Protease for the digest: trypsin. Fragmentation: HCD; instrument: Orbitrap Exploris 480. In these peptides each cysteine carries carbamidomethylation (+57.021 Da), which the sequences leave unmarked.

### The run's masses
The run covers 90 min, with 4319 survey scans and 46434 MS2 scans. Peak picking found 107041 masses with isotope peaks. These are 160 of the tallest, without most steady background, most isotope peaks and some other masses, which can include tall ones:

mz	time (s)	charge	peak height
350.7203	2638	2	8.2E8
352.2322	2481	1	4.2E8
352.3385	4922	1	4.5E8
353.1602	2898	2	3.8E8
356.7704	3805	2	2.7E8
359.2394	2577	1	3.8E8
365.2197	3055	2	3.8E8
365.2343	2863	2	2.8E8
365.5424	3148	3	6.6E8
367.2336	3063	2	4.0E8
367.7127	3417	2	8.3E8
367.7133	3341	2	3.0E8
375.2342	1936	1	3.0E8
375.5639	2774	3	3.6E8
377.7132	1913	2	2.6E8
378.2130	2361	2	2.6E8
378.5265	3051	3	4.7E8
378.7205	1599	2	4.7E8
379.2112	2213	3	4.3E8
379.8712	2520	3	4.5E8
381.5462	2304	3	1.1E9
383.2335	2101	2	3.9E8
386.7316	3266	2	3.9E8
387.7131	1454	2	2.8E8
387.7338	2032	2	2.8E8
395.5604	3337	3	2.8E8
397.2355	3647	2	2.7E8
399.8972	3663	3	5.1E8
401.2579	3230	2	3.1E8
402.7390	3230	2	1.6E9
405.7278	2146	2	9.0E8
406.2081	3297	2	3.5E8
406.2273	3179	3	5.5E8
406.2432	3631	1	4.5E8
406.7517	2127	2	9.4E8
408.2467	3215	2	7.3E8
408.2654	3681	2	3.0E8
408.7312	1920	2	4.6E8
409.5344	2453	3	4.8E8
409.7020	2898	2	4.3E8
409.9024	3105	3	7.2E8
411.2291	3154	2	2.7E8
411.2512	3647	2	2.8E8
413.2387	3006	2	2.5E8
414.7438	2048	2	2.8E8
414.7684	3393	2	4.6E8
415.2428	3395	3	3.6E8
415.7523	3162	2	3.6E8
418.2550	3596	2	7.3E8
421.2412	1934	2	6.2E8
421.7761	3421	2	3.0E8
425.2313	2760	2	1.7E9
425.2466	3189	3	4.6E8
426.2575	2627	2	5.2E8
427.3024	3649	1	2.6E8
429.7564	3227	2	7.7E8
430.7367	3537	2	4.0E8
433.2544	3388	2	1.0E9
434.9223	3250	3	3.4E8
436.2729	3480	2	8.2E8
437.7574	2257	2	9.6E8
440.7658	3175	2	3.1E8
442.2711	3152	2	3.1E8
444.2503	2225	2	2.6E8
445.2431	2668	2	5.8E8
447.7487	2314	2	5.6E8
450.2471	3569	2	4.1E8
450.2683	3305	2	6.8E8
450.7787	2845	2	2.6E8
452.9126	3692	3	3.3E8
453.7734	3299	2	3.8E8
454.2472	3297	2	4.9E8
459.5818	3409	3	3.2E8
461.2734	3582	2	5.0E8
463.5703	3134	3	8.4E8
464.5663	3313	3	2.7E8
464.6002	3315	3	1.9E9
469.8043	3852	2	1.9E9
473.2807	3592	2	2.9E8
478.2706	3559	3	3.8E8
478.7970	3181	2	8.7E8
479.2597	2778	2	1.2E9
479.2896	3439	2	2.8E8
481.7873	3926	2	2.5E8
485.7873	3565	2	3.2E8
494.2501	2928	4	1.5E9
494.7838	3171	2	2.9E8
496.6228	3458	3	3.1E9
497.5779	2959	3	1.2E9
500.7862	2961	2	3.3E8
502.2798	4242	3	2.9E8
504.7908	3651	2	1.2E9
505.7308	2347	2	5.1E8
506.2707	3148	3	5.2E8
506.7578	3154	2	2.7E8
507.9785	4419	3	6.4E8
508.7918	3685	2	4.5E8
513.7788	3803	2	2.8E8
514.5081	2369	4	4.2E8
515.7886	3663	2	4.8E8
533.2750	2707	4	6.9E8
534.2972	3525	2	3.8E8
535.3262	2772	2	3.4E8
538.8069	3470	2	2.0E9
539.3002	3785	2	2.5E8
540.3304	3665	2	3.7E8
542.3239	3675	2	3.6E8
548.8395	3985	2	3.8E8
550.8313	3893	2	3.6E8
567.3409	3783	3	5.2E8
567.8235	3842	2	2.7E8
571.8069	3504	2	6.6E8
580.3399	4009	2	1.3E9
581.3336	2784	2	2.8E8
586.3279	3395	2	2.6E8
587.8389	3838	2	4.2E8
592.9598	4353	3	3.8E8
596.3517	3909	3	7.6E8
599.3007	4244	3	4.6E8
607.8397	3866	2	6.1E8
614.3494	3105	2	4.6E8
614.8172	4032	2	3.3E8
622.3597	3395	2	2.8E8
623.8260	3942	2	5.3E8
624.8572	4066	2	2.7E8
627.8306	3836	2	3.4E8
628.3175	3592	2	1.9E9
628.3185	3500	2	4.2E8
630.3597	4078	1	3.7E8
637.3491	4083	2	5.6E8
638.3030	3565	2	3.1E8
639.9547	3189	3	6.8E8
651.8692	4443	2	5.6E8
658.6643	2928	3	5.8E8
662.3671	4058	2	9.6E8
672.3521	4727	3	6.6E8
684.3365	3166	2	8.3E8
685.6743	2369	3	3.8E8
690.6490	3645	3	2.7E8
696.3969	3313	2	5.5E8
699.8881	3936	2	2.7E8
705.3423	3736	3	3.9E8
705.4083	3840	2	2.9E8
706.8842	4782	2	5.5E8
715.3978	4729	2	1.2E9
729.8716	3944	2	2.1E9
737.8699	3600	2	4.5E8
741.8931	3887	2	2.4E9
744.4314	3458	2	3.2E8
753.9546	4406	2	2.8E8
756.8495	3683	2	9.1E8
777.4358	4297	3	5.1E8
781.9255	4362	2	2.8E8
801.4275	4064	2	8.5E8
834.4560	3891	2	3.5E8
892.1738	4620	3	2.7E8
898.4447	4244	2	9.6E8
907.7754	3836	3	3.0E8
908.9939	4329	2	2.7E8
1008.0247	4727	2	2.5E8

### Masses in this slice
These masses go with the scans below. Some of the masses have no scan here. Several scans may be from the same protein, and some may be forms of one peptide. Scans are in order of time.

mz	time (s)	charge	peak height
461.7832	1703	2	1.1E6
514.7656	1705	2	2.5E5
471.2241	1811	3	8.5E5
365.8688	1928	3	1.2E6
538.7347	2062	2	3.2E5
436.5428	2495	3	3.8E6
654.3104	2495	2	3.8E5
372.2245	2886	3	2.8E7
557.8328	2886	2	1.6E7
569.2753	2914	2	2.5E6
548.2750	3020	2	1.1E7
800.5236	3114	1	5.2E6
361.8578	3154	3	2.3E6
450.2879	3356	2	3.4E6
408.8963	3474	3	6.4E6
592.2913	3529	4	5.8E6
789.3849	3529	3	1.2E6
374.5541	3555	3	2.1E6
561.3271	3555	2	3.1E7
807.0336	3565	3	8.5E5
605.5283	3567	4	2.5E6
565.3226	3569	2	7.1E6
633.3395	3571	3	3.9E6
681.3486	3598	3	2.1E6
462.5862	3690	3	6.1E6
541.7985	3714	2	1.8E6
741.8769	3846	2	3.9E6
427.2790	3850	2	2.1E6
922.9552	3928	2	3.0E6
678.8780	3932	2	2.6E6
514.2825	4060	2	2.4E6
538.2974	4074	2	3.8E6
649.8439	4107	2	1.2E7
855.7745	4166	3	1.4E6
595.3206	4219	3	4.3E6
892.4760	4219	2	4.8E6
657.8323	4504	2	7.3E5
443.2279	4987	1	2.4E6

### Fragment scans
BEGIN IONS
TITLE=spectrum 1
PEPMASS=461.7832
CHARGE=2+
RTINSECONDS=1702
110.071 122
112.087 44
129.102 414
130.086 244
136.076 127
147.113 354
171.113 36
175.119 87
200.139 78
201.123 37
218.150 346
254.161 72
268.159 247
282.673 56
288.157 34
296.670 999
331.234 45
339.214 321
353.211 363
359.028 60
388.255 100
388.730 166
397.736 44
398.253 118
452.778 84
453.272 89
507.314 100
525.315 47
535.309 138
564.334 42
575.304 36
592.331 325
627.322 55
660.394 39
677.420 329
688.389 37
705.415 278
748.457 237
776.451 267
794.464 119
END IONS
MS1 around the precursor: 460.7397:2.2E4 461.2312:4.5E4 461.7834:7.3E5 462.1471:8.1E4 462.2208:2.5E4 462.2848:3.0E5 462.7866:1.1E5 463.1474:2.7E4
Peak assignments:
imm H 110.071
imm R-NH3 112.087
y1-H2O 129.102
y1-NH3 130.086
y1 147.113
internal-GL 171.113
y2-H2O 200.139
y2-NH3 201.123
y2 218.150
b4^2 268.159
b5-NH3^2 288.157
b5^2 296.670
y3 331.234
b6^2 353.211
y4 388.255
b7^2 388.730
b3 398.253
precursor-H2O^2 452.778
precursor-NH3^2 453.272
a4 507.314
y5 525.315
b4 535.309
a5 564.334
b5-NH3 575.304
b5 592.331
a6 677.420
b6-NH3 688.389
b6 705.415
a7 748.457
b7 776.451
Sequence: RLQHGLAK
P(correct): 99%
Competing matches: none found

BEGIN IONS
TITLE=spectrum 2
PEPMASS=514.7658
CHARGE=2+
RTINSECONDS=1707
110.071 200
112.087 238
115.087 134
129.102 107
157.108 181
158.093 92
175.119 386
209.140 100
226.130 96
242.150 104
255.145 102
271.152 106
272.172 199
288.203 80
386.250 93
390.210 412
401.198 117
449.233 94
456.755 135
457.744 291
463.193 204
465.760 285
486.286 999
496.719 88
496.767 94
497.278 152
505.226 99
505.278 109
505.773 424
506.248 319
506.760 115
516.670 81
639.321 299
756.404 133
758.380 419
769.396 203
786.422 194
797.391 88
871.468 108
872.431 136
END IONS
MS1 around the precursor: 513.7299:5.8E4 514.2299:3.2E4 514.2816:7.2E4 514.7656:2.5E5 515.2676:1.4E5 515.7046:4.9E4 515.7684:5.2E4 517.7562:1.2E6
Peak assignments:
imm R-NH3 112.087
y1-H2O 157.108
y1-NH3 158.093
y1 175.119
b2 271.152
precursor-NH3^2 506.248
y6 758.380
y7 872.431
Sequence: RNPQTQER
P(correct): 60%
Competing matches: something unlisted - 40%

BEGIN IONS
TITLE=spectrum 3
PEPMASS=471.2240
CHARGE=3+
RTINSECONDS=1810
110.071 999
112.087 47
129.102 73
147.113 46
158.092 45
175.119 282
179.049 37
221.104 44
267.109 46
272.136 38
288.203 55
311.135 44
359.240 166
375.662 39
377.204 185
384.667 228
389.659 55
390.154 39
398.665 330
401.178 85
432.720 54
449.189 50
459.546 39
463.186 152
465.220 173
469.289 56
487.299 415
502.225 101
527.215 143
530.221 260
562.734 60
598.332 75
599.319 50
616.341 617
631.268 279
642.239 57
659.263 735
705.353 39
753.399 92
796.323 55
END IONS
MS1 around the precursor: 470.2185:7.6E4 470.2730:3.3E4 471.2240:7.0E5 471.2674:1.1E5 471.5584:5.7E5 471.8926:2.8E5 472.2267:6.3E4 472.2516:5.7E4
Peak assignments:
imm H 110.071
imm R-NH3 112.087
y1-NH3 158.092
y1 175.119
internal-EH 267.109
b2 272.136
y2 288.203
y3 359.240
y6^2 377.204
b6-H2O^2 389.659
b6-NH3^2 390.154
b6^2 398.665
b3 401.178
y7-H2O^2 432.720
b7^2 463.186
precursor-H2O^3 465.220
y4-H2O 469.289
y4 487.299
a4 502.225
b8^2 527.215
b4 530.221
b9^2 562.734
y5-H2O 598.332
y5-NH3 599.319
y5 616.341
a5 631.268
b5-NH3 642.239
b5 659.263
y6 753.399
b6 796.323
Sequence: RDEEEHEQALR
P(correct): 99%
Competing matches: none found

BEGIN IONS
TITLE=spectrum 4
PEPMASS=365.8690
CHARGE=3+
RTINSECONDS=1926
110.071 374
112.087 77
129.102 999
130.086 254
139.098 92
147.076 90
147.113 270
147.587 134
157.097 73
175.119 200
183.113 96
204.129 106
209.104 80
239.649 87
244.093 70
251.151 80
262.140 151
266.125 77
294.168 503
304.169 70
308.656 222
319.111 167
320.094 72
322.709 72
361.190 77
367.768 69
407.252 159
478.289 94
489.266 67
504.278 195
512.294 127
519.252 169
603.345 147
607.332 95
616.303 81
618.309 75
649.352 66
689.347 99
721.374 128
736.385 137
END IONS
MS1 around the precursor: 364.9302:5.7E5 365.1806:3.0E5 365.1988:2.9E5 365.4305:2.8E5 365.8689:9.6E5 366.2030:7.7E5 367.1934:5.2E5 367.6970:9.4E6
Peak assignments:
imm H 110.071
imm R-NH3 112.087
y1-H2O 129.102
y1-NH3 130.086
y1 147.113
b2^2 147.587
b3^2 204.129
b4^2 239.649
internal-EN 244.093
internal-HL 251.151
y2 262.140
b2 294.168
b5^2 304.169
b6^2 361.190
b3 407.252
b4 478.289
y4 489.266
b5 607.332
y5 618.309
y6 689.347
b6 721.374
Sequence: RHLAENLDK
P(correct): 99%
Competing matches: none found

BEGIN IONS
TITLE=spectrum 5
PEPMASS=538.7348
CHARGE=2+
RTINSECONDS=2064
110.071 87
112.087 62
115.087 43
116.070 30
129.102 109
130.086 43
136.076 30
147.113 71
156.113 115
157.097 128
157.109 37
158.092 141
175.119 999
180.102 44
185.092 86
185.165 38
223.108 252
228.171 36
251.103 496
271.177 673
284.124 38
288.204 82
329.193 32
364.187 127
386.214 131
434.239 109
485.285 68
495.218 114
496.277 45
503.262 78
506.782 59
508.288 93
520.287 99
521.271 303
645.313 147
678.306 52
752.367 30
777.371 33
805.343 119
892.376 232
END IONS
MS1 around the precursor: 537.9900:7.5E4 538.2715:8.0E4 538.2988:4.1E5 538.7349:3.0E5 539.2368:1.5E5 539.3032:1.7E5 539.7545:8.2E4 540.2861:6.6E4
Peak assignments:
imm R-NH3 112.087
a2 157.097
y1-H2O 157.109
y1-NH3 158.092
y1 175.119
b2 185.092
y3 329.193
y4 386.214
y5 485.285
y9^2 495.218
y6 645.313
y7 805.343
y8 892.376
Sequence: SPSCCVGPGR
P(correct): 99%
Competing matches: none found

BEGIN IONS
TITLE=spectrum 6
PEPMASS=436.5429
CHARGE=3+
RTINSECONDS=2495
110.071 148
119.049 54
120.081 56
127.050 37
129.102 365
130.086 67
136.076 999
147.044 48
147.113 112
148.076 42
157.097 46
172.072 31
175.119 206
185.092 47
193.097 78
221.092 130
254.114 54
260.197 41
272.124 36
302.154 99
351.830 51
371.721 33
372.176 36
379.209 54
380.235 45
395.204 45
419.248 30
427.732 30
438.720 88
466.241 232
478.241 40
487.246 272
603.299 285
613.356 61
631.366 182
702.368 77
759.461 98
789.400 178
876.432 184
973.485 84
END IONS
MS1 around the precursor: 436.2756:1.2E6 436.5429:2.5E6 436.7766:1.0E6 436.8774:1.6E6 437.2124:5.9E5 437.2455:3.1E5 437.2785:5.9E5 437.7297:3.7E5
Peak assignments:
imm H 110.071
imm F 120.081
imm Y 136.076
internal-PS-CO 157.097
internal-GN 172.072
y1 175.119
internal-PS 185.092
a2 193.097
b2 221.092
internal-PSS-H2O 254.114
internal-PSS 272.124
y5^2 302.154
y3 379.209
y7^2 395.204
y8^2 438.720
y4 466.241
y9-H2O^2 478.241
y9^2 487.246
y5 603.299
y6 702.368
y7 789.400
y8 876.432
y9 973.485
Sequence: YGNPSSVHSFGR
P(correct): 99%
Competing matches: none found

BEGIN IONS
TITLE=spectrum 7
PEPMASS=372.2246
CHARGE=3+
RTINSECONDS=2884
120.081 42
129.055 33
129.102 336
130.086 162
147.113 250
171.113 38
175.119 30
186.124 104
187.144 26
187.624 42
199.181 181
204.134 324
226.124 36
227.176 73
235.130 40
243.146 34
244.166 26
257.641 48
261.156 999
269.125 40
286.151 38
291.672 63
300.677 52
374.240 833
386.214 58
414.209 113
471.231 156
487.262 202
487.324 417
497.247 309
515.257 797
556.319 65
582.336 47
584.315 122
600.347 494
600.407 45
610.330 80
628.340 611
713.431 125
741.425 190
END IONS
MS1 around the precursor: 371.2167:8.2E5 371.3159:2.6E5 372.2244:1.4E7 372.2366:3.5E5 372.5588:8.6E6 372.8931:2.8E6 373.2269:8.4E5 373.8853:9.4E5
Peak assignments:
y1-H2O 129.102
y1-NH3 130.086
y1 147.113
internal-LG 171.113
y2-H2O 186.124
y4^2 187.624
internal-IL-CO 199.181
y2 204.134
internal-IL 227.176
y3-H2O 243.146
y5^2 244.166
y3 261.156
b2-NH3 269.125
b2 286.151
y4 374.240
a4 386.214
b4 414.209
a5 487.262
y5 487.324
b5-H2O 497.247
b5 515.257
a6 600.347
y6 600.407
b6-H2O 610.330
b6 628.340
a7 713.431
b7 741.425
Sequence: ERGATILLGGK
P(correct): 99%
Competing matches: none found

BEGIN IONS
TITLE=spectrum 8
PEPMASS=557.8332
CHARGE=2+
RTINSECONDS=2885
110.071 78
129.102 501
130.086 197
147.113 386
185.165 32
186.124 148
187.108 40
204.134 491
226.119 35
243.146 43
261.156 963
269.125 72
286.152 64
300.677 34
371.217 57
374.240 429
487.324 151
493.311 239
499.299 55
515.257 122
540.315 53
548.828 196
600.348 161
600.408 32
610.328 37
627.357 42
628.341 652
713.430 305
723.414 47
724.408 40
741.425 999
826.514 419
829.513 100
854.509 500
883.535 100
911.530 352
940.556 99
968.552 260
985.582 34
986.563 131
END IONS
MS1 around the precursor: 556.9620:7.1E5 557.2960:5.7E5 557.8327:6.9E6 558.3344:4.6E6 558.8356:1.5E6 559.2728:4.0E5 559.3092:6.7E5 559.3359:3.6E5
Same neutral mass as scan 7, in a different charge state and at about the same time. Recurring here: scan 7's b6, b7, y1, y2, y3, y4, y5 and y6.
Peak assignments:
y1-H2O 129.102
y1-NH3 130.086
y1 147.113
y2-H2O 186.124
y2-NH3 187.108
y2 204.134
y3-H2O 243.146
y3 261.156
b2-NH3 269.125
b2 286.152
b7^2 371.217
y4 374.240
y5 487.324
y10^2 493.311
b5 515.257
precursor-H2O^2 548.828
a6 600.348
y6 600.408
b6-H2O 610.328
b6 628.341
a7 713.430
b7-H2O 723.414
b7 741.425
a8 826.514
y9 829.513
b8 854.509
a9 883.535
b9 911.530
a10 940.556
b10 968.552
Sequence: ERGATILLGGK
P(correct): 99%
Competing matches: none found

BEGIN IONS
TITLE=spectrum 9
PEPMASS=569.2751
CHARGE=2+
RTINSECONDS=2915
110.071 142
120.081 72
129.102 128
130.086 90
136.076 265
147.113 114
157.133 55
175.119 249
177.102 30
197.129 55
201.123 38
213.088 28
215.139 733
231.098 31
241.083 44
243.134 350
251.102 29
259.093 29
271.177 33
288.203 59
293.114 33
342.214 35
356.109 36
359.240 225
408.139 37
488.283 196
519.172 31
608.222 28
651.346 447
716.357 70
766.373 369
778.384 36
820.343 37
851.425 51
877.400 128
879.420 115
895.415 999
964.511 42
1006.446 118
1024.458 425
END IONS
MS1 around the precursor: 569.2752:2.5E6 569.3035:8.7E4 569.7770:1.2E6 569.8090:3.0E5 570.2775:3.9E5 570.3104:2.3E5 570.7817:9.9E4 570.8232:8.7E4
Peak assignments:
imm Y 136.076
y1 175.119
a2 215.139
internal-EE-CO 231.098
internal-EE-H2O 241.083
b2 243.134
internal-EE 259.093
y2-NH3 271.177
y2 288.203
internal-YE 293.114
y3-NH3 342.214
y3 359.240
internal-EDY 408.139
y4 488.283
y5 651.346
y6 766.373
y7-H2O 877.400
y7 895.415
y8-H2O 1006.446
y8 1024.458
Sequence: LEEDYEAIR
P(correct): 99%
Competing matches: none found

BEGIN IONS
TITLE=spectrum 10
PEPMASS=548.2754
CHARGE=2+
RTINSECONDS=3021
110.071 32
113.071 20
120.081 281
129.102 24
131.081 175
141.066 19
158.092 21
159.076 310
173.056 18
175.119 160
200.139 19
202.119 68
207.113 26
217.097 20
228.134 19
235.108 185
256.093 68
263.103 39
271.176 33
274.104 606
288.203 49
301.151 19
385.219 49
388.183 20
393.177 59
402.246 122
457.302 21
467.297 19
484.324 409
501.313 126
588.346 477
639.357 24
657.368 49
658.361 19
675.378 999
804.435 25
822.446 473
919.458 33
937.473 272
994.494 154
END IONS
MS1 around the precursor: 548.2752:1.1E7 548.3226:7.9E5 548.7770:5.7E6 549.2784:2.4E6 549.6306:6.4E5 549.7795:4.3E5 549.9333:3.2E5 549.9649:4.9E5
Peak assignments:
imm F 120.081
a2 131.081
b2-H2O 141.066
y1-NH3 158.092
b2 159.076
internal-GD 173.056
y1 175.119
internal-NI-CO 200.139
internal-FS-CO 207.113
internal-FS-H2O 217.097
internal-NI 228.134
internal-FS 235.108
b3-H2O 256.093
internal-DF 263.103
y2-NH3 271.176
b3 274.104
y2 288.203
internal-SVN 301.151
y3-NH3 385.219
internal-SSVN 388.183
y3 402.246
y4 501.313
y5 588.346
y6-H2O 657.368
y6 675.378
y7-H2O 804.435
y7 822.446
y8-H2O 919.458
y8 937.473
y9 994.494
Sequence: TGDFSSVNIR
P(correct): 99%
Competing matches: none found

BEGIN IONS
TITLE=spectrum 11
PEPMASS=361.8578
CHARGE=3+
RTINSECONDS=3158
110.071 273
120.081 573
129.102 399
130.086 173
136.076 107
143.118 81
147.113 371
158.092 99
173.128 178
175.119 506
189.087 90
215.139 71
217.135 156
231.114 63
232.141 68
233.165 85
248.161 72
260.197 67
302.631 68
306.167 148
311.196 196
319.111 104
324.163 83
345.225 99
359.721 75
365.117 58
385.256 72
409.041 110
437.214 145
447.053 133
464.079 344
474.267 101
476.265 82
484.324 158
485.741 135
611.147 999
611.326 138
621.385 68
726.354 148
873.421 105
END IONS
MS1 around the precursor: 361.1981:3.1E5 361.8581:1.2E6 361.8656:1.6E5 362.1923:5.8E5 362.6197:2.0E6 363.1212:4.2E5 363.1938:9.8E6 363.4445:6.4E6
Peak assignments:
imm H 110.071
imm F 120.081
y1-NH3 158.092
y1 175.119
y2 232.141
y5^2 306.167
y8^3 324.163
y3 345.225
y7^2 437.214
y4 474.267
y8^2 485.741
y5 611.326
y6 726.354
y7 873.421
Sequence: LPFDHELGR
P(correct): 99%
Competing matches: none found

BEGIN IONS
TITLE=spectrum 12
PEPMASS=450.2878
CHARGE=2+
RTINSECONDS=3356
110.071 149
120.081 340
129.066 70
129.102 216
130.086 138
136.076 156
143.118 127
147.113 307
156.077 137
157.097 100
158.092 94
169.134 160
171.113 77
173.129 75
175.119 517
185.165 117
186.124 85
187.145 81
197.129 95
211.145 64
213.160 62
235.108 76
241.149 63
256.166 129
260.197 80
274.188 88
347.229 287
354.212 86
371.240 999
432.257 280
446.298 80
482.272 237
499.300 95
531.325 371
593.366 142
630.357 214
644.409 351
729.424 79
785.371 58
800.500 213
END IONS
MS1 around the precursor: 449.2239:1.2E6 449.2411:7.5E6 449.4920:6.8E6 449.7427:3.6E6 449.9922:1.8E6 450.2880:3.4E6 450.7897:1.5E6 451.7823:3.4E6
Peak assignments:
a2 129.102
b2 157.097
y1-NH3 158.092
y1 175.119
b3 256.166
y4 432.257
y5 531.325
y6 644.409
y8 800.500
Sequence: VGVLVGSLR
P(correct): 99%
Competing matches: none found

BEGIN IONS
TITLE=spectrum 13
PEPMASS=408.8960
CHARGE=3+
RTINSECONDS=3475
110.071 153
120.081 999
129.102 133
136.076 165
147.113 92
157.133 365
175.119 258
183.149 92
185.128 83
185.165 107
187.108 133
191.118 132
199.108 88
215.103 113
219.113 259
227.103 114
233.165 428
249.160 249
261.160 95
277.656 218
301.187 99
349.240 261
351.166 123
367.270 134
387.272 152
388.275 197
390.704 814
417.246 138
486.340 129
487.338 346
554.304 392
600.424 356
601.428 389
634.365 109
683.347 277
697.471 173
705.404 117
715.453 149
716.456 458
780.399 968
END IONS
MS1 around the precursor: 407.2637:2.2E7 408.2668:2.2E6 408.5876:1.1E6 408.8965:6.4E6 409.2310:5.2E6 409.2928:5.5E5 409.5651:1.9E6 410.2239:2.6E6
Peak assignments:
imm H 110.071
imm F 120.081
internal-AL-CO 157.133
y1 175.119
internal-AL 185.128
internal-FA-CO 191.118
internal-PE-CO 199.108
internal-FA 219.113
internal-PE 227.103
a2 233.165
b2 261.160
y4^2 277.656
y6^2 390.704
y3 417.246
y4 554.304
y5 683.347
y6 780.399
Sequence: LFALPEHLER
P(correct): 99%
Competing matches: none found

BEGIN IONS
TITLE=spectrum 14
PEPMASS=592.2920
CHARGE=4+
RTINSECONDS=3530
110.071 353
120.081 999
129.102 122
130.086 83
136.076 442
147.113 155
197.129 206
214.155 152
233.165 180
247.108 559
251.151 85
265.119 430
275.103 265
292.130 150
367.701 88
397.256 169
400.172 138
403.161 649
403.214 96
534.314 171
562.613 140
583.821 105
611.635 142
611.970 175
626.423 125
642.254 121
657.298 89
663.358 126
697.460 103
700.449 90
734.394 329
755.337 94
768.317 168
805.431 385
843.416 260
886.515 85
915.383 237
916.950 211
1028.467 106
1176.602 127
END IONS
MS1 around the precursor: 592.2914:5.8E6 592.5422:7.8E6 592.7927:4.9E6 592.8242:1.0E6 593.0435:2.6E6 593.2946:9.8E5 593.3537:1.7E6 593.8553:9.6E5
Peak assignments:
imm H 110.071
imm F 120.081
y1-H2O 129.102
y1-NH3 130.086
imm Y 136.076
y1 147.113
internal-HL 251.151
a2 265.119
b2-H2O 275.103
internal-YQ 292.130
y6^2 367.701
y3 397.256
b3-H2O 403.161
y4 534.314
y15^3 562.613
y16^3 611.635
y16^3 isotope 611.970
b17^3 657.298
y5 663.358
y6 734.394
y7 805.431
y15^2 843.416
y16^2 916.950
y10 1176.602
Sequence: EYQIFGDSHLEEIAAEHHLK
P(correct): 90%
Competing matches: none found

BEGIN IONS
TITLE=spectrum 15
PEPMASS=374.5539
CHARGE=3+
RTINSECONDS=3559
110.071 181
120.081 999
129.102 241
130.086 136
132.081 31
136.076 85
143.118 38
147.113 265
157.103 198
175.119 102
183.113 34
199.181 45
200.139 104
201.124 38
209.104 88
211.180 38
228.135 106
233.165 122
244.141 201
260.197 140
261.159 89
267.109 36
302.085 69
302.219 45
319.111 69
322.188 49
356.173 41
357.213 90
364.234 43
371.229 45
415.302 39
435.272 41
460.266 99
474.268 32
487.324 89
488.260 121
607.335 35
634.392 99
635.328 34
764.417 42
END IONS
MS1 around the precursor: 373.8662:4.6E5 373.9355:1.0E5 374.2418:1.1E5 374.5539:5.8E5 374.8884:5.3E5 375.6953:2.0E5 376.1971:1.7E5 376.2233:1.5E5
Peak assignments:
imm F 120.081
y1-H2O 129.102
y1-NH3 130.086
y1 147.113
internal-IN-CO 200.139
internal-IN 228.135
b2 244.141
y2 260.197
y6^3 261.159
y3-NH3 357.213
a4 460.266
y8-H2O^2 474.268
y4 487.324
b4 488.260
a5 607.335
y5 634.392
b5 635.328
Sequence: RSPFFINLK
P(correct): 99%
Competing matches: none found

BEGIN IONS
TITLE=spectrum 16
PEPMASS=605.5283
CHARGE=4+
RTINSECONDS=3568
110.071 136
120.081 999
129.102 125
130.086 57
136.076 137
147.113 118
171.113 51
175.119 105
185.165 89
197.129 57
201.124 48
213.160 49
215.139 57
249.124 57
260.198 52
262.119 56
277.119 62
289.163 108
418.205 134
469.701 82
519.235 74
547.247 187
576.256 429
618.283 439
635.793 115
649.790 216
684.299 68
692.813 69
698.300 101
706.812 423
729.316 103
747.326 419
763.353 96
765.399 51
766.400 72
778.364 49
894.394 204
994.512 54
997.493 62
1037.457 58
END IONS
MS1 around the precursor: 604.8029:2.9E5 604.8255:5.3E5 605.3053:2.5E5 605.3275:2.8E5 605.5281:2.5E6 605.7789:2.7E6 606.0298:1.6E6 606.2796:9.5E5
Peak assignments:
imm H 110.071
imm F 120.081
b2 171.113
y1 175.119
internal-FE-CO 249.124
internal-NF 262.119
internal-FE 277.119
y2 289.163
y3 418.205
b8^2 469.701
b9^2 519.235
y4 547.247
b10^2 576.256
y5 618.283
b11^2 649.790
b12-NH3^2 698.300
b12^2 706.812
y6-H2O 729.316
y6 747.326
b13^2 763.353
b7 778.364
y7 894.394
b9 1037.457
Sequence: VAEHFGHCVNFNIFEAEENR
P(correct): 99%
Competing matches: none found

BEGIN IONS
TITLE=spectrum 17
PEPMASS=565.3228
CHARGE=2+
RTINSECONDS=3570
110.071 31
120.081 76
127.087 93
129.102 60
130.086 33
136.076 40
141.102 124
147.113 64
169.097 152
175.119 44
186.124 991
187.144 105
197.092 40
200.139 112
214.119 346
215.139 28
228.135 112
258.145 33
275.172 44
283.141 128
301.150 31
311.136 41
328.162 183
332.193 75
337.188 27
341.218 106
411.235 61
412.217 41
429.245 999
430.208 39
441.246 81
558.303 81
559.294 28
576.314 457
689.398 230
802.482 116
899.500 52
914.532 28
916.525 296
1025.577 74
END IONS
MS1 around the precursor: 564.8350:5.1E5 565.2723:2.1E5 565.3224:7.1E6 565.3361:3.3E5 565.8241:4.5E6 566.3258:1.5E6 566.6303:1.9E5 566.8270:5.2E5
Peak assignments:
imm F 120.081
y1-H2O 129.102
y1-NH3 130.086
y1 147.113
a2 186.124
b2-NH3 197.092
internal-NL-CO 200.139
b2 214.119
internal-NL 228.135
y2-NH3 258.145
y2 275.172
internal-PGQ 283.141
b3-NH3 311.136
b3 328.162
y3 332.193
internal-NLI 341.218
y4-H2O 411.235
y4-NH3 412.217
y4 429.245
internal-FPGQ 430.208
b4 441.246
y5 576.314
y6 689.398
y7 802.482
y8-NH3 899.500
y8 916.525
Sequence: NVNLIFPGQK
P(correct): 99%
Competing matches: none found

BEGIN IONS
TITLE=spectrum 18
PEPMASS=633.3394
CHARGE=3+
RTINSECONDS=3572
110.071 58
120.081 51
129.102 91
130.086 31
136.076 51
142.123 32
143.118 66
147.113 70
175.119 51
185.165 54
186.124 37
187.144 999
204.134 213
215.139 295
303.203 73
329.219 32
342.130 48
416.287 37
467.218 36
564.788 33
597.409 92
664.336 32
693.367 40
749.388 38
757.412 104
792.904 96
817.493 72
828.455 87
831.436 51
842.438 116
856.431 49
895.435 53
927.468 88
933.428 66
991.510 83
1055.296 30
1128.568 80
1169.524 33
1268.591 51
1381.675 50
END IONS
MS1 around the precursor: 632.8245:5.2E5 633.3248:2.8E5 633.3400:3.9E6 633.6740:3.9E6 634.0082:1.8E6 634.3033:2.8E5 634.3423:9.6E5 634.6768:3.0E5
Peak assignments:
imm H 110.071
y1-H2O 129.102
y1-NH3 130.086
imm Y 136.076
y1 147.113
y2-H2O 186.124
a2 187.144
y2 204.134
b2 215.139
y3 303.203
internal-PED 342.130
y4 416.287
y10^2 564.788
y12^2 664.336
y14^2 749.388
y7 757.412
y15^2 792.904
y16^2 842.438
y9 991.510
y10 1128.568
Sequence: TIVSGIAQHYAPEDLVGK
P(correct): 99%
Competing matches: none found

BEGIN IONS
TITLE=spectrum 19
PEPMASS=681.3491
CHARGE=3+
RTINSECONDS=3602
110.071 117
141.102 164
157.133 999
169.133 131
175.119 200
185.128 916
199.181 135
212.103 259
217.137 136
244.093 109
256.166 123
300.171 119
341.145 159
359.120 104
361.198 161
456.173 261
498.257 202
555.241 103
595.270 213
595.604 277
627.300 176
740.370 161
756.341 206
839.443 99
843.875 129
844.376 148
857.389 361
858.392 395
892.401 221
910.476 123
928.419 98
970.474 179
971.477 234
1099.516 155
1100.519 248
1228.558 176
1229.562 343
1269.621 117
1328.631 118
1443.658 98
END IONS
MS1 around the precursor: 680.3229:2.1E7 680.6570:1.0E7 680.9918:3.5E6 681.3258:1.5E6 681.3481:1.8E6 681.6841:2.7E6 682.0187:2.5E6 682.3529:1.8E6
Peak assignments:
imm H 110.071
y1 175.119
a2 217.137
y6 740.370
y7 839.443
y8 910.476
y12 1269.621
Sequence: LMNISTIGSSQAVADELHR
P(correct): 90%
Competing matches: none found
Probably co-isolated: ALAPNEDVEELTEEHWR, charge 3, m/z 679.99; its peaks: b2 185.128, b3 256.166, y2 361.198, y3 498.257, y4 627.300, y5 756.341, y6 857.389, y7 970.474, y8 1099.516, y9 1228.558

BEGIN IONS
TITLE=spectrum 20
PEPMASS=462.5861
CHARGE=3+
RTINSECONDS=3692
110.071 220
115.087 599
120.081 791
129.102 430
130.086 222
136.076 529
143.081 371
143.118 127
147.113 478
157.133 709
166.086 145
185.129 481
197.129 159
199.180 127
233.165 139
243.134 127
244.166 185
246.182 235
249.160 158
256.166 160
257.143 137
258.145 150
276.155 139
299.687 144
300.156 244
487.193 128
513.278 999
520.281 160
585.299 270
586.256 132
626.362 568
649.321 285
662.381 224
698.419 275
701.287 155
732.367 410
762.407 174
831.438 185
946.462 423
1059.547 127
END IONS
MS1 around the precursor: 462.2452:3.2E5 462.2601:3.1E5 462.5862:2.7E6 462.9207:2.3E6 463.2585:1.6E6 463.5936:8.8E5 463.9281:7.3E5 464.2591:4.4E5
Peak assignments:
imm H 110.071
a2 115.087
imm F 120.081
y1-H2O 129.102
y1-NH3 130.086
b2 143.081
y1 147.113
internal-AL-CO 157.133
internal-AL 185.129
y2 246.182
b3 256.166
internal-ALD 300.156
internal-FSHD 487.193
b10^2 513.278
y5 585.299
y6 732.367
y7 831.438
y8 946.462
y9 1059.547
Sequence: AALALDVFSHDVK
P(correct): 99%
Competing matches: none found
Probably co-isolated: IRQDIIEMLEK, charge 3, m/z 463.26; its peaks: y2 276.155, y4 520.281, b5 626.362, y5 649.321, y6 762.407

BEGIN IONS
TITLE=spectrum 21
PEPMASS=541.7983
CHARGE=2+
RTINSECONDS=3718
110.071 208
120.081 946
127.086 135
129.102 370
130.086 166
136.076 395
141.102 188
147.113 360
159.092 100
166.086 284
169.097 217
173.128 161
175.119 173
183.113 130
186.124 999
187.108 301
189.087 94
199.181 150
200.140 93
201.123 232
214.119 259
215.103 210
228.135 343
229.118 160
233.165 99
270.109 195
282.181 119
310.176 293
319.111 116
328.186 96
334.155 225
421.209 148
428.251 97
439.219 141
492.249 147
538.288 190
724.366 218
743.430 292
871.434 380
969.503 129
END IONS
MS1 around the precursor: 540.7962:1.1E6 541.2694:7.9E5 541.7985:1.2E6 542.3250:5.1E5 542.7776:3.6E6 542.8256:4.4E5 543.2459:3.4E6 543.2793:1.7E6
Peak assignments:
imm F 120.081
y1-H2O 129.102
y1-NH3 130.086
y1 147.113
a2 173.128
b2-H2O 183.113
b2 201.123
y8 969.503
Sequence: ISEFLAQFK
P(correct): 90%
Competing matches: none found
Probably co-isolated: NVFWVEYK, charge 2, m/z 542.78; its peaks: b2 214.119, y2 310.176, y3 439.219, y4 538.288, y5 724.366, y6 871.434

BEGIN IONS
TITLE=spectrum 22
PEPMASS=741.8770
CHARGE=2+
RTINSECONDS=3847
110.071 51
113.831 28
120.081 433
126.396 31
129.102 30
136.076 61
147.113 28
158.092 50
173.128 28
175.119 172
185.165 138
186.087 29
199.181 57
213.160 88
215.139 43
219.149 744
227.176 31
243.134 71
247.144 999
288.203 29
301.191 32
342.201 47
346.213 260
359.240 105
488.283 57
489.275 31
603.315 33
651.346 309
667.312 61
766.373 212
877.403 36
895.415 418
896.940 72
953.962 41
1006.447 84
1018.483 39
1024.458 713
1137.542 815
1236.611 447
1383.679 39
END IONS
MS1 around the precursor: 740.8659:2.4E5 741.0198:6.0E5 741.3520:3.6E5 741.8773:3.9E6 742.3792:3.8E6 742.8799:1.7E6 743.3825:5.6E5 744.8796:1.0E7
Against scan 9, this peptide measures about 345.20 Da heavier. The peaks in common include that scan's y1, y2, y3, y4, y5, y6, y7 and y8.
Peak assignments:
imm F 120.081
imm Y 136.076
y1-NH3 158.092
y1 175.119
internal-VL-CO 185.165
internal-VL 213.160
internal-LE-CO 215.139
a2 219.149
internal-LE 243.134
b2 247.144
y2 288.203
internal-VLE 342.201
b3 346.213
y3 359.240
y4 488.283
y5 651.346
y6 766.373
y7-H2O 877.403
y7 895.415
y8-H2O 1006.447
y8 1024.458
y9 1137.542
y10 1236.611
y11 1383.679
Sequence: VFVLEEDYEAIR
P(correct): 99%
Competing matches: none found

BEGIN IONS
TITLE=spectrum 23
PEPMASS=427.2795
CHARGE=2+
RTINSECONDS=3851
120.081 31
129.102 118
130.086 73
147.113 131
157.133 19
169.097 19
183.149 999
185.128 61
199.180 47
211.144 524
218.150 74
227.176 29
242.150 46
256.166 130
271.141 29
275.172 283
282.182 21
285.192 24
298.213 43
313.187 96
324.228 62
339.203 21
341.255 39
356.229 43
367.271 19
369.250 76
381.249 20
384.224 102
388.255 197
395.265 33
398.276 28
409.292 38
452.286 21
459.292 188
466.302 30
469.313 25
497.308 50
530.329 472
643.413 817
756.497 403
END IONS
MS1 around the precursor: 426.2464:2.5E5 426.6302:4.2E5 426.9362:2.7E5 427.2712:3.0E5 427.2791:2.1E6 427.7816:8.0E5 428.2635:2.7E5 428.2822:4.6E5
Peak assignments:
y1-H2O 129.102
y1-NH3 130.086
y1 147.113
internal-IA-CO 157.133
a2 183.149
internal-IA 185.128
internal-LI-CO 199.180
b2 211.144
y2 218.150
internal-LI 227.176
internal-ALG 242.150
internal-IAA 256.166
y3 275.172
internal-LIA 298.213
internal-AALG 313.187
b3 324.228
a4 367.271
internal-LIAA 369.250
y4 388.255
b4 395.265
y5 459.292
b5 466.302
y6 530.329
y7 643.413
y8 756.497
Sequence: PLIAALGAK
P(correct): 99%
Competing matches: none found

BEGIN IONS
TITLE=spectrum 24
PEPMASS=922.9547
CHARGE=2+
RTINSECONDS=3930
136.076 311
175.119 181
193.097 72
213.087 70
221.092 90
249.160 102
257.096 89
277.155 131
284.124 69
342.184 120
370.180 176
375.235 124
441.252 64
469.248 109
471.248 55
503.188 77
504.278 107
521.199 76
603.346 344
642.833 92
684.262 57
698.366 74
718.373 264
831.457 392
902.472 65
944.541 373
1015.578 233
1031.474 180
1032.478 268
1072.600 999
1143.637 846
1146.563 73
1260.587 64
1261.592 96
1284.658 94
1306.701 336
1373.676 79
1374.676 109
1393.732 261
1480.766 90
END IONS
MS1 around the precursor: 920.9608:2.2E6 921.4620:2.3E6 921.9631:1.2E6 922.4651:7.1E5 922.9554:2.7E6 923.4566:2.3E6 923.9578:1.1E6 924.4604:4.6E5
Peak assignments:
imm Y 136.076
y1 175.119
a2 193.097
b2 221.092
y3 375.235
y4 504.278
b6-H2O 521.199
y5 603.346
b7-H2O 684.262
y6 718.373
y7 831.457
y8 944.541
y9 1015.578
y10 1072.600
y11 1143.637
y12 1306.701
y13 1393.732
y14 1480.766
Sequence: YGSGSSYAGAIIDVESLR
P(correct): 99%
Competing matches: none found

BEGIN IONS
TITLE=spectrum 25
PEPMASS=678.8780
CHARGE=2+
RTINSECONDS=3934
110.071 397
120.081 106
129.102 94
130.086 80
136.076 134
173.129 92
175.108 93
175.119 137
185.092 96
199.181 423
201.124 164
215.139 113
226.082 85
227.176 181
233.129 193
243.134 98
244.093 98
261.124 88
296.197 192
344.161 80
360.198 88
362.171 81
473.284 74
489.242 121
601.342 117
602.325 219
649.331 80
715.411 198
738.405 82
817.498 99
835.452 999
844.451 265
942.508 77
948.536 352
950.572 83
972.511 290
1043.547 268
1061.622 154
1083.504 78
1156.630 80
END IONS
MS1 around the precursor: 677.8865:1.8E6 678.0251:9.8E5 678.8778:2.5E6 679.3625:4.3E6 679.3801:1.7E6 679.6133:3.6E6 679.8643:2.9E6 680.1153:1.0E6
Peak assignments:
a2 173.129
y1 175.119
b2 201.124
b3-H2O 296.197
y3 360.198
y4 489.242
y5 602.325
y6 715.411
b7-NH3 738.405
y7 844.451
y8 972.511
y9 1043.547
y10 1156.630
Sequence: LSLAQEILEQGR
P(correct): 99%
Competing matches: none found

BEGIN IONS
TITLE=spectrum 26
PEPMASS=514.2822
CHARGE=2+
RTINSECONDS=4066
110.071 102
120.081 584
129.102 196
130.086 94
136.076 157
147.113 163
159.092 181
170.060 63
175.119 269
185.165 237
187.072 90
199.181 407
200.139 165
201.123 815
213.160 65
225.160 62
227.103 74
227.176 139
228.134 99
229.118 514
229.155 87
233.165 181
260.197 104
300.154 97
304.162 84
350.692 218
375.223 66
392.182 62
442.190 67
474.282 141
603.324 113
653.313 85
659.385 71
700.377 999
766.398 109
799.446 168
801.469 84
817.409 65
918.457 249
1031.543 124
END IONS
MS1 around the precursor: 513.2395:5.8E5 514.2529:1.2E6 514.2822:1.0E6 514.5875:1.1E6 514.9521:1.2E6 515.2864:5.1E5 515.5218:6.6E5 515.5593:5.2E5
Peak assignments:
imm W 159.092
y1 175.119
internal-IV-CO 185.165
a2 201.123
internal-IV 213.160
internal-PE 227.103
b2 229.118
y5^2 350.692
y3 474.282
y4 603.324
y5 700.377
y6 799.446
Sequence: DIVPEWLR
P(correct): 99%
Competing matches: none found

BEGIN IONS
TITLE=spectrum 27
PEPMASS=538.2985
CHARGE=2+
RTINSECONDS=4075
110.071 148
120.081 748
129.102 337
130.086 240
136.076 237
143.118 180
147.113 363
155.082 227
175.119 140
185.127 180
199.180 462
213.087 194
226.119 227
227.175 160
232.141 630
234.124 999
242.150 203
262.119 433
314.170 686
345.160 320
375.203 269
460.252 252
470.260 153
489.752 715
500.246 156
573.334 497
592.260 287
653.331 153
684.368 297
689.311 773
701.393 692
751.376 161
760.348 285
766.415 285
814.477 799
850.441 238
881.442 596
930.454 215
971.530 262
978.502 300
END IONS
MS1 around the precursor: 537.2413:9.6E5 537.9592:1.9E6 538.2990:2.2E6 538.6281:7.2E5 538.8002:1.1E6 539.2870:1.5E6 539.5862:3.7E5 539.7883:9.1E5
Peak assignments:
imm F 120.081
y1 175.119
y2 232.141
a2 234.124
b2 262.119
b3 375.203
y4 460.252
internal-QLID 470.260
y5 573.334
y6-NH3 684.368
y6 701.393
y7 814.477
Sequence: NFLQLIDGR
P(correct): 99%
Competing matches: none found

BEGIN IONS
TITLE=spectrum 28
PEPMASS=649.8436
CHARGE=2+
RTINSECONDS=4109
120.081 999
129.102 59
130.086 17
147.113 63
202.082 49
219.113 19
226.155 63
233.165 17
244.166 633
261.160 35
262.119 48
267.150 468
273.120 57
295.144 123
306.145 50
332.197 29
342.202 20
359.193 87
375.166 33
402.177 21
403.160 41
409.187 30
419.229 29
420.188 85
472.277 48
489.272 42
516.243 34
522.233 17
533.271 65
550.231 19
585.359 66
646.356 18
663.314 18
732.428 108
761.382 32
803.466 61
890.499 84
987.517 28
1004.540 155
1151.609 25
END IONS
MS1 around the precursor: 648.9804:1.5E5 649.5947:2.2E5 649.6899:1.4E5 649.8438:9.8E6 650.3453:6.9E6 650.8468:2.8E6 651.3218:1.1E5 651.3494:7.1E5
Peak assignments:
imm F 120.081
y1-H2O 129.102
y1-NH3 130.086
y1 147.113
internal-NS 202.082
internal-AF 219.113
y2-H2O 226.155
internal-FL-CO 233.165
y2 244.166
internal-FL 261.160
internal-FN 262.119
a2 267.150
internal-NSA 273.120
b2 295.144
internal-SAF 306.145
internal-AFL 332.197
internal-LID 342.202
y3 359.193
b3 409.187
internal-SAFL 419.229
internal-FNSA 420.188
y4 472.277
internal-FLID 489.272
b5-NH3 550.231
y5 585.359
y6 732.428
y7 803.466
y8 890.499
y9-NH3 987.517
y9 1004.540
y10 1151.609
Sequence: FFNSAFLIDPK
P(correct): 99%
Competing matches: none found

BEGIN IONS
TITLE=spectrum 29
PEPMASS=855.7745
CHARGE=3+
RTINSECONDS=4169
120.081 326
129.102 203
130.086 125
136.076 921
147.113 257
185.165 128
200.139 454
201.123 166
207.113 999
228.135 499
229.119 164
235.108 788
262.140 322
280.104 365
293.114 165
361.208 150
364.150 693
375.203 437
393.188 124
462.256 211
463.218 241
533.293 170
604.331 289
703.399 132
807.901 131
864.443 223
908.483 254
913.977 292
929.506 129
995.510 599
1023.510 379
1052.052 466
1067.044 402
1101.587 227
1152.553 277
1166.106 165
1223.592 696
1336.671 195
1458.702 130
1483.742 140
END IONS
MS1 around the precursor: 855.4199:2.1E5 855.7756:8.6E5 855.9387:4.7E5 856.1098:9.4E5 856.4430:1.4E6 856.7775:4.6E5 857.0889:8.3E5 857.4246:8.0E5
Peak assignments:
y1-H2O 129.102
y1-NH3 130.086
imm Y 136.076
y1 147.113
internal-TV 201.123
a2 207.113
internal-EV 229.119
b2 235.108
y2 262.140
internal-YE 293.114
y3 361.208
b3 364.150
y4 462.256
b4 463.218
y5 533.293
y6 604.331
y7 703.399
y15^2 807.901
y16^2 864.443
y17^2 913.977
y18^2 995.510
y19^2 1052.052
y20^2 1101.587
y21^2 1166.106
y14 1458.702
Sequence: AYEVLYVIRPDLDDEAVAATVDK
P(correct): 99%
Competing matches: none found

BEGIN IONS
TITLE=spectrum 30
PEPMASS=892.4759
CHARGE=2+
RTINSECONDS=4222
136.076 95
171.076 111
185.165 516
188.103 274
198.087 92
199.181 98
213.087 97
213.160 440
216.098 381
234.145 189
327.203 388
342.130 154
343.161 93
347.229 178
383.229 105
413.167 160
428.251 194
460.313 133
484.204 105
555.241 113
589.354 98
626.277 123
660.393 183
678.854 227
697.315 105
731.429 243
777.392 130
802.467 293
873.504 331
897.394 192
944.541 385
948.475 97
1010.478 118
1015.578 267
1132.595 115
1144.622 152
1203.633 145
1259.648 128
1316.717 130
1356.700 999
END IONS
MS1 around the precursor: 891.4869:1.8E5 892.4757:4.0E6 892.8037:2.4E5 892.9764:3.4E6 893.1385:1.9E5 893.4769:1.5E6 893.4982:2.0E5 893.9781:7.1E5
Peak assignments:
a2 185.165
internal-NT-CO 188.103
internal-NT-H2O 198.087
internal-PD 213.087
b2 213.160
internal-NT 216.098
y2 234.145
b3 327.203
internal-PDE 342.130
internal-EAAA 343.161
y3 347.229
internal-PDEA 413.167
b4 428.251
y4 460.313
internal-PDEAA 484.204
internal-PDEAAA 555.241
y5 589.354
y6 660.393
y14^2 678.854
y7 731.429
y16-H2O^2 777.392
y8 802.467
y9 873.504
y10 944.541
y11 1015.578
y12 1144.622
y13 1259.648
y14 1356.700
Sequence: LVNTPDEAAAAAAEILSK
P(correct): 99%
Competing matches: none found
Probably co-isolated: AGAGLVLAALTANGTSEIR, charge 2, m/z 893.00; its peaks: y9 948.475, y11 1132.595, y12 1203.633, y13 1316.717

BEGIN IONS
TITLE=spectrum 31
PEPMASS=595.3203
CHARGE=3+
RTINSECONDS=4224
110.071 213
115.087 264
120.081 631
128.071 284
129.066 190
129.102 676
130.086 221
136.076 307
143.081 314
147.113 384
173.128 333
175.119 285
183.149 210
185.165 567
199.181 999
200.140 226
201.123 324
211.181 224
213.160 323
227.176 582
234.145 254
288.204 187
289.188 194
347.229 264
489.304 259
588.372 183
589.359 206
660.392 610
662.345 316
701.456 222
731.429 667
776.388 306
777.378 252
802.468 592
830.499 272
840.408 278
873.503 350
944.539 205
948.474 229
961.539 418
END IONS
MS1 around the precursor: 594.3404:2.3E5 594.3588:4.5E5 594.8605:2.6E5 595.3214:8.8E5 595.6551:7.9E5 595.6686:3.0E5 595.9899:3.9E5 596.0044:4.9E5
The same neutral mass as scan 30, in a different charge state and at about the same time. The peaks in common include that scan's y2, y3, y5, y6, y7, y8, y9 and y10.
Peak assignments:
y1-H2O 129.102
y1-NH3 130.086
y1 147.113
a2 185.165
b2 213.160
y2 234.145
y3 347.229
y5 589.359
y6 660.392
y7 731.429
y8 802.468
b8 840.408
y9 873.503
y10 944.539
Sequence: LVNTPDEAAAAAAEILSK
P(correct): 99%
Competing matches: none found

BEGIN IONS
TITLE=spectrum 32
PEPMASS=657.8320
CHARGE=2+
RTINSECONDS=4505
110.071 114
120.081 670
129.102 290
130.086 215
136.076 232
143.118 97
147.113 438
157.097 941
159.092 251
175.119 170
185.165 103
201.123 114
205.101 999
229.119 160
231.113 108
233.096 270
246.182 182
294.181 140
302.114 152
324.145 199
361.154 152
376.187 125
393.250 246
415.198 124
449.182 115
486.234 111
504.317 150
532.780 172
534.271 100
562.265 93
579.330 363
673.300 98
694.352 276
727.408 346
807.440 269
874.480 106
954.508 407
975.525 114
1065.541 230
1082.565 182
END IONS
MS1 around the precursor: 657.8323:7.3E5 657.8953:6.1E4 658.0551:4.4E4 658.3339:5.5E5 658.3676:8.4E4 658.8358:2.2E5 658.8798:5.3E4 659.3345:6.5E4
Peak assignments:
imm F 120.081
y1-H2O 129.102
y1-NH3 130.086
y1 147.113
imm W 159.092
internal-LD-CO 201.123
a2 205.101
internal-LD 229.119
b2 233.096
y2 246.182
internal-DW 302.114
b3 361.154
internal-FLD 376.187
y3 393.250
internal-LDW 415.198
internal-DWF 449.182
y8-H2O^2 532.780
internal-FLDW 562.265
y4 579.330
y5 694.352
y6 807.440
y7 954.508
y8-NH3 1065.541
y8 1082.565
Sequence: TMQFLDWFVK
P(correct): 99%
Competing matches: none found

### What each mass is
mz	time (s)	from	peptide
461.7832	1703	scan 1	RLQHGLAK
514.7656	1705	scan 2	RNPQTQER (uncertain)
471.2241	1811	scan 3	RDEEEHEQALR
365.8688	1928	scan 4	RHLAENLDK
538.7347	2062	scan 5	SPSCCVGPGR
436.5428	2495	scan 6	YGNPSSVHSFGR
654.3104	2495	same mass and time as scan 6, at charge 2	YGNPSSVHSFGR
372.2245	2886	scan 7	ERGATILLGGK
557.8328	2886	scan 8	ERGATILLGGK
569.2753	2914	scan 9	LEEDYEAIR
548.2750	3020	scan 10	TGDFSSVNIR
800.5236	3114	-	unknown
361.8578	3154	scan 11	LPFDHELGR
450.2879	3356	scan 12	VGVLVGSLR
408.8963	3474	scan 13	LFALPEHLER
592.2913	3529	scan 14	EYQIFGDSHLEEIAAEHHLK
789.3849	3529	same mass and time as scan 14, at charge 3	EYQIFGDSHLEEIAAEHHLK
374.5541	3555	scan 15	RSPFFINLK
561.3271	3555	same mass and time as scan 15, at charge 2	RSPFFINLK
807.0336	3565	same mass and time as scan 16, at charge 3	VAEHFGHCVNFNIFEAEENR
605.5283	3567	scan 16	VAEHFGHCVNFNIFEAEENR
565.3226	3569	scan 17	NVNLIFPGQK
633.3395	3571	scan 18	TIVSGIAQHYAPEDLVGK
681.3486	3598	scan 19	LMNISTIGSSQAVADELHR
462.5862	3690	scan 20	AALALDVFSHDVK
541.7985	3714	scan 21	ISEFLAQFK
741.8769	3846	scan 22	VFVLEEDYEAIR
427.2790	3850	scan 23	PLIAALGAK
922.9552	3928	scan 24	YGSGSSYAGAIIDVESLR
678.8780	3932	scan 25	LSLAQEILEQGR
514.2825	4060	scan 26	DIVPEWLR
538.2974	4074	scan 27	NFLQLIDGR
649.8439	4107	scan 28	FFNSAFLIDPK
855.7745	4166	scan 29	AYEVLYVIRPDLDDEAVAATVDK
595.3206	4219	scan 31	LVNTPDEAAAAAAEILSK
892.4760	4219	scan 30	LVNTPDEAAAAAAEILSK
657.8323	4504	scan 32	TMQFLDWFVK
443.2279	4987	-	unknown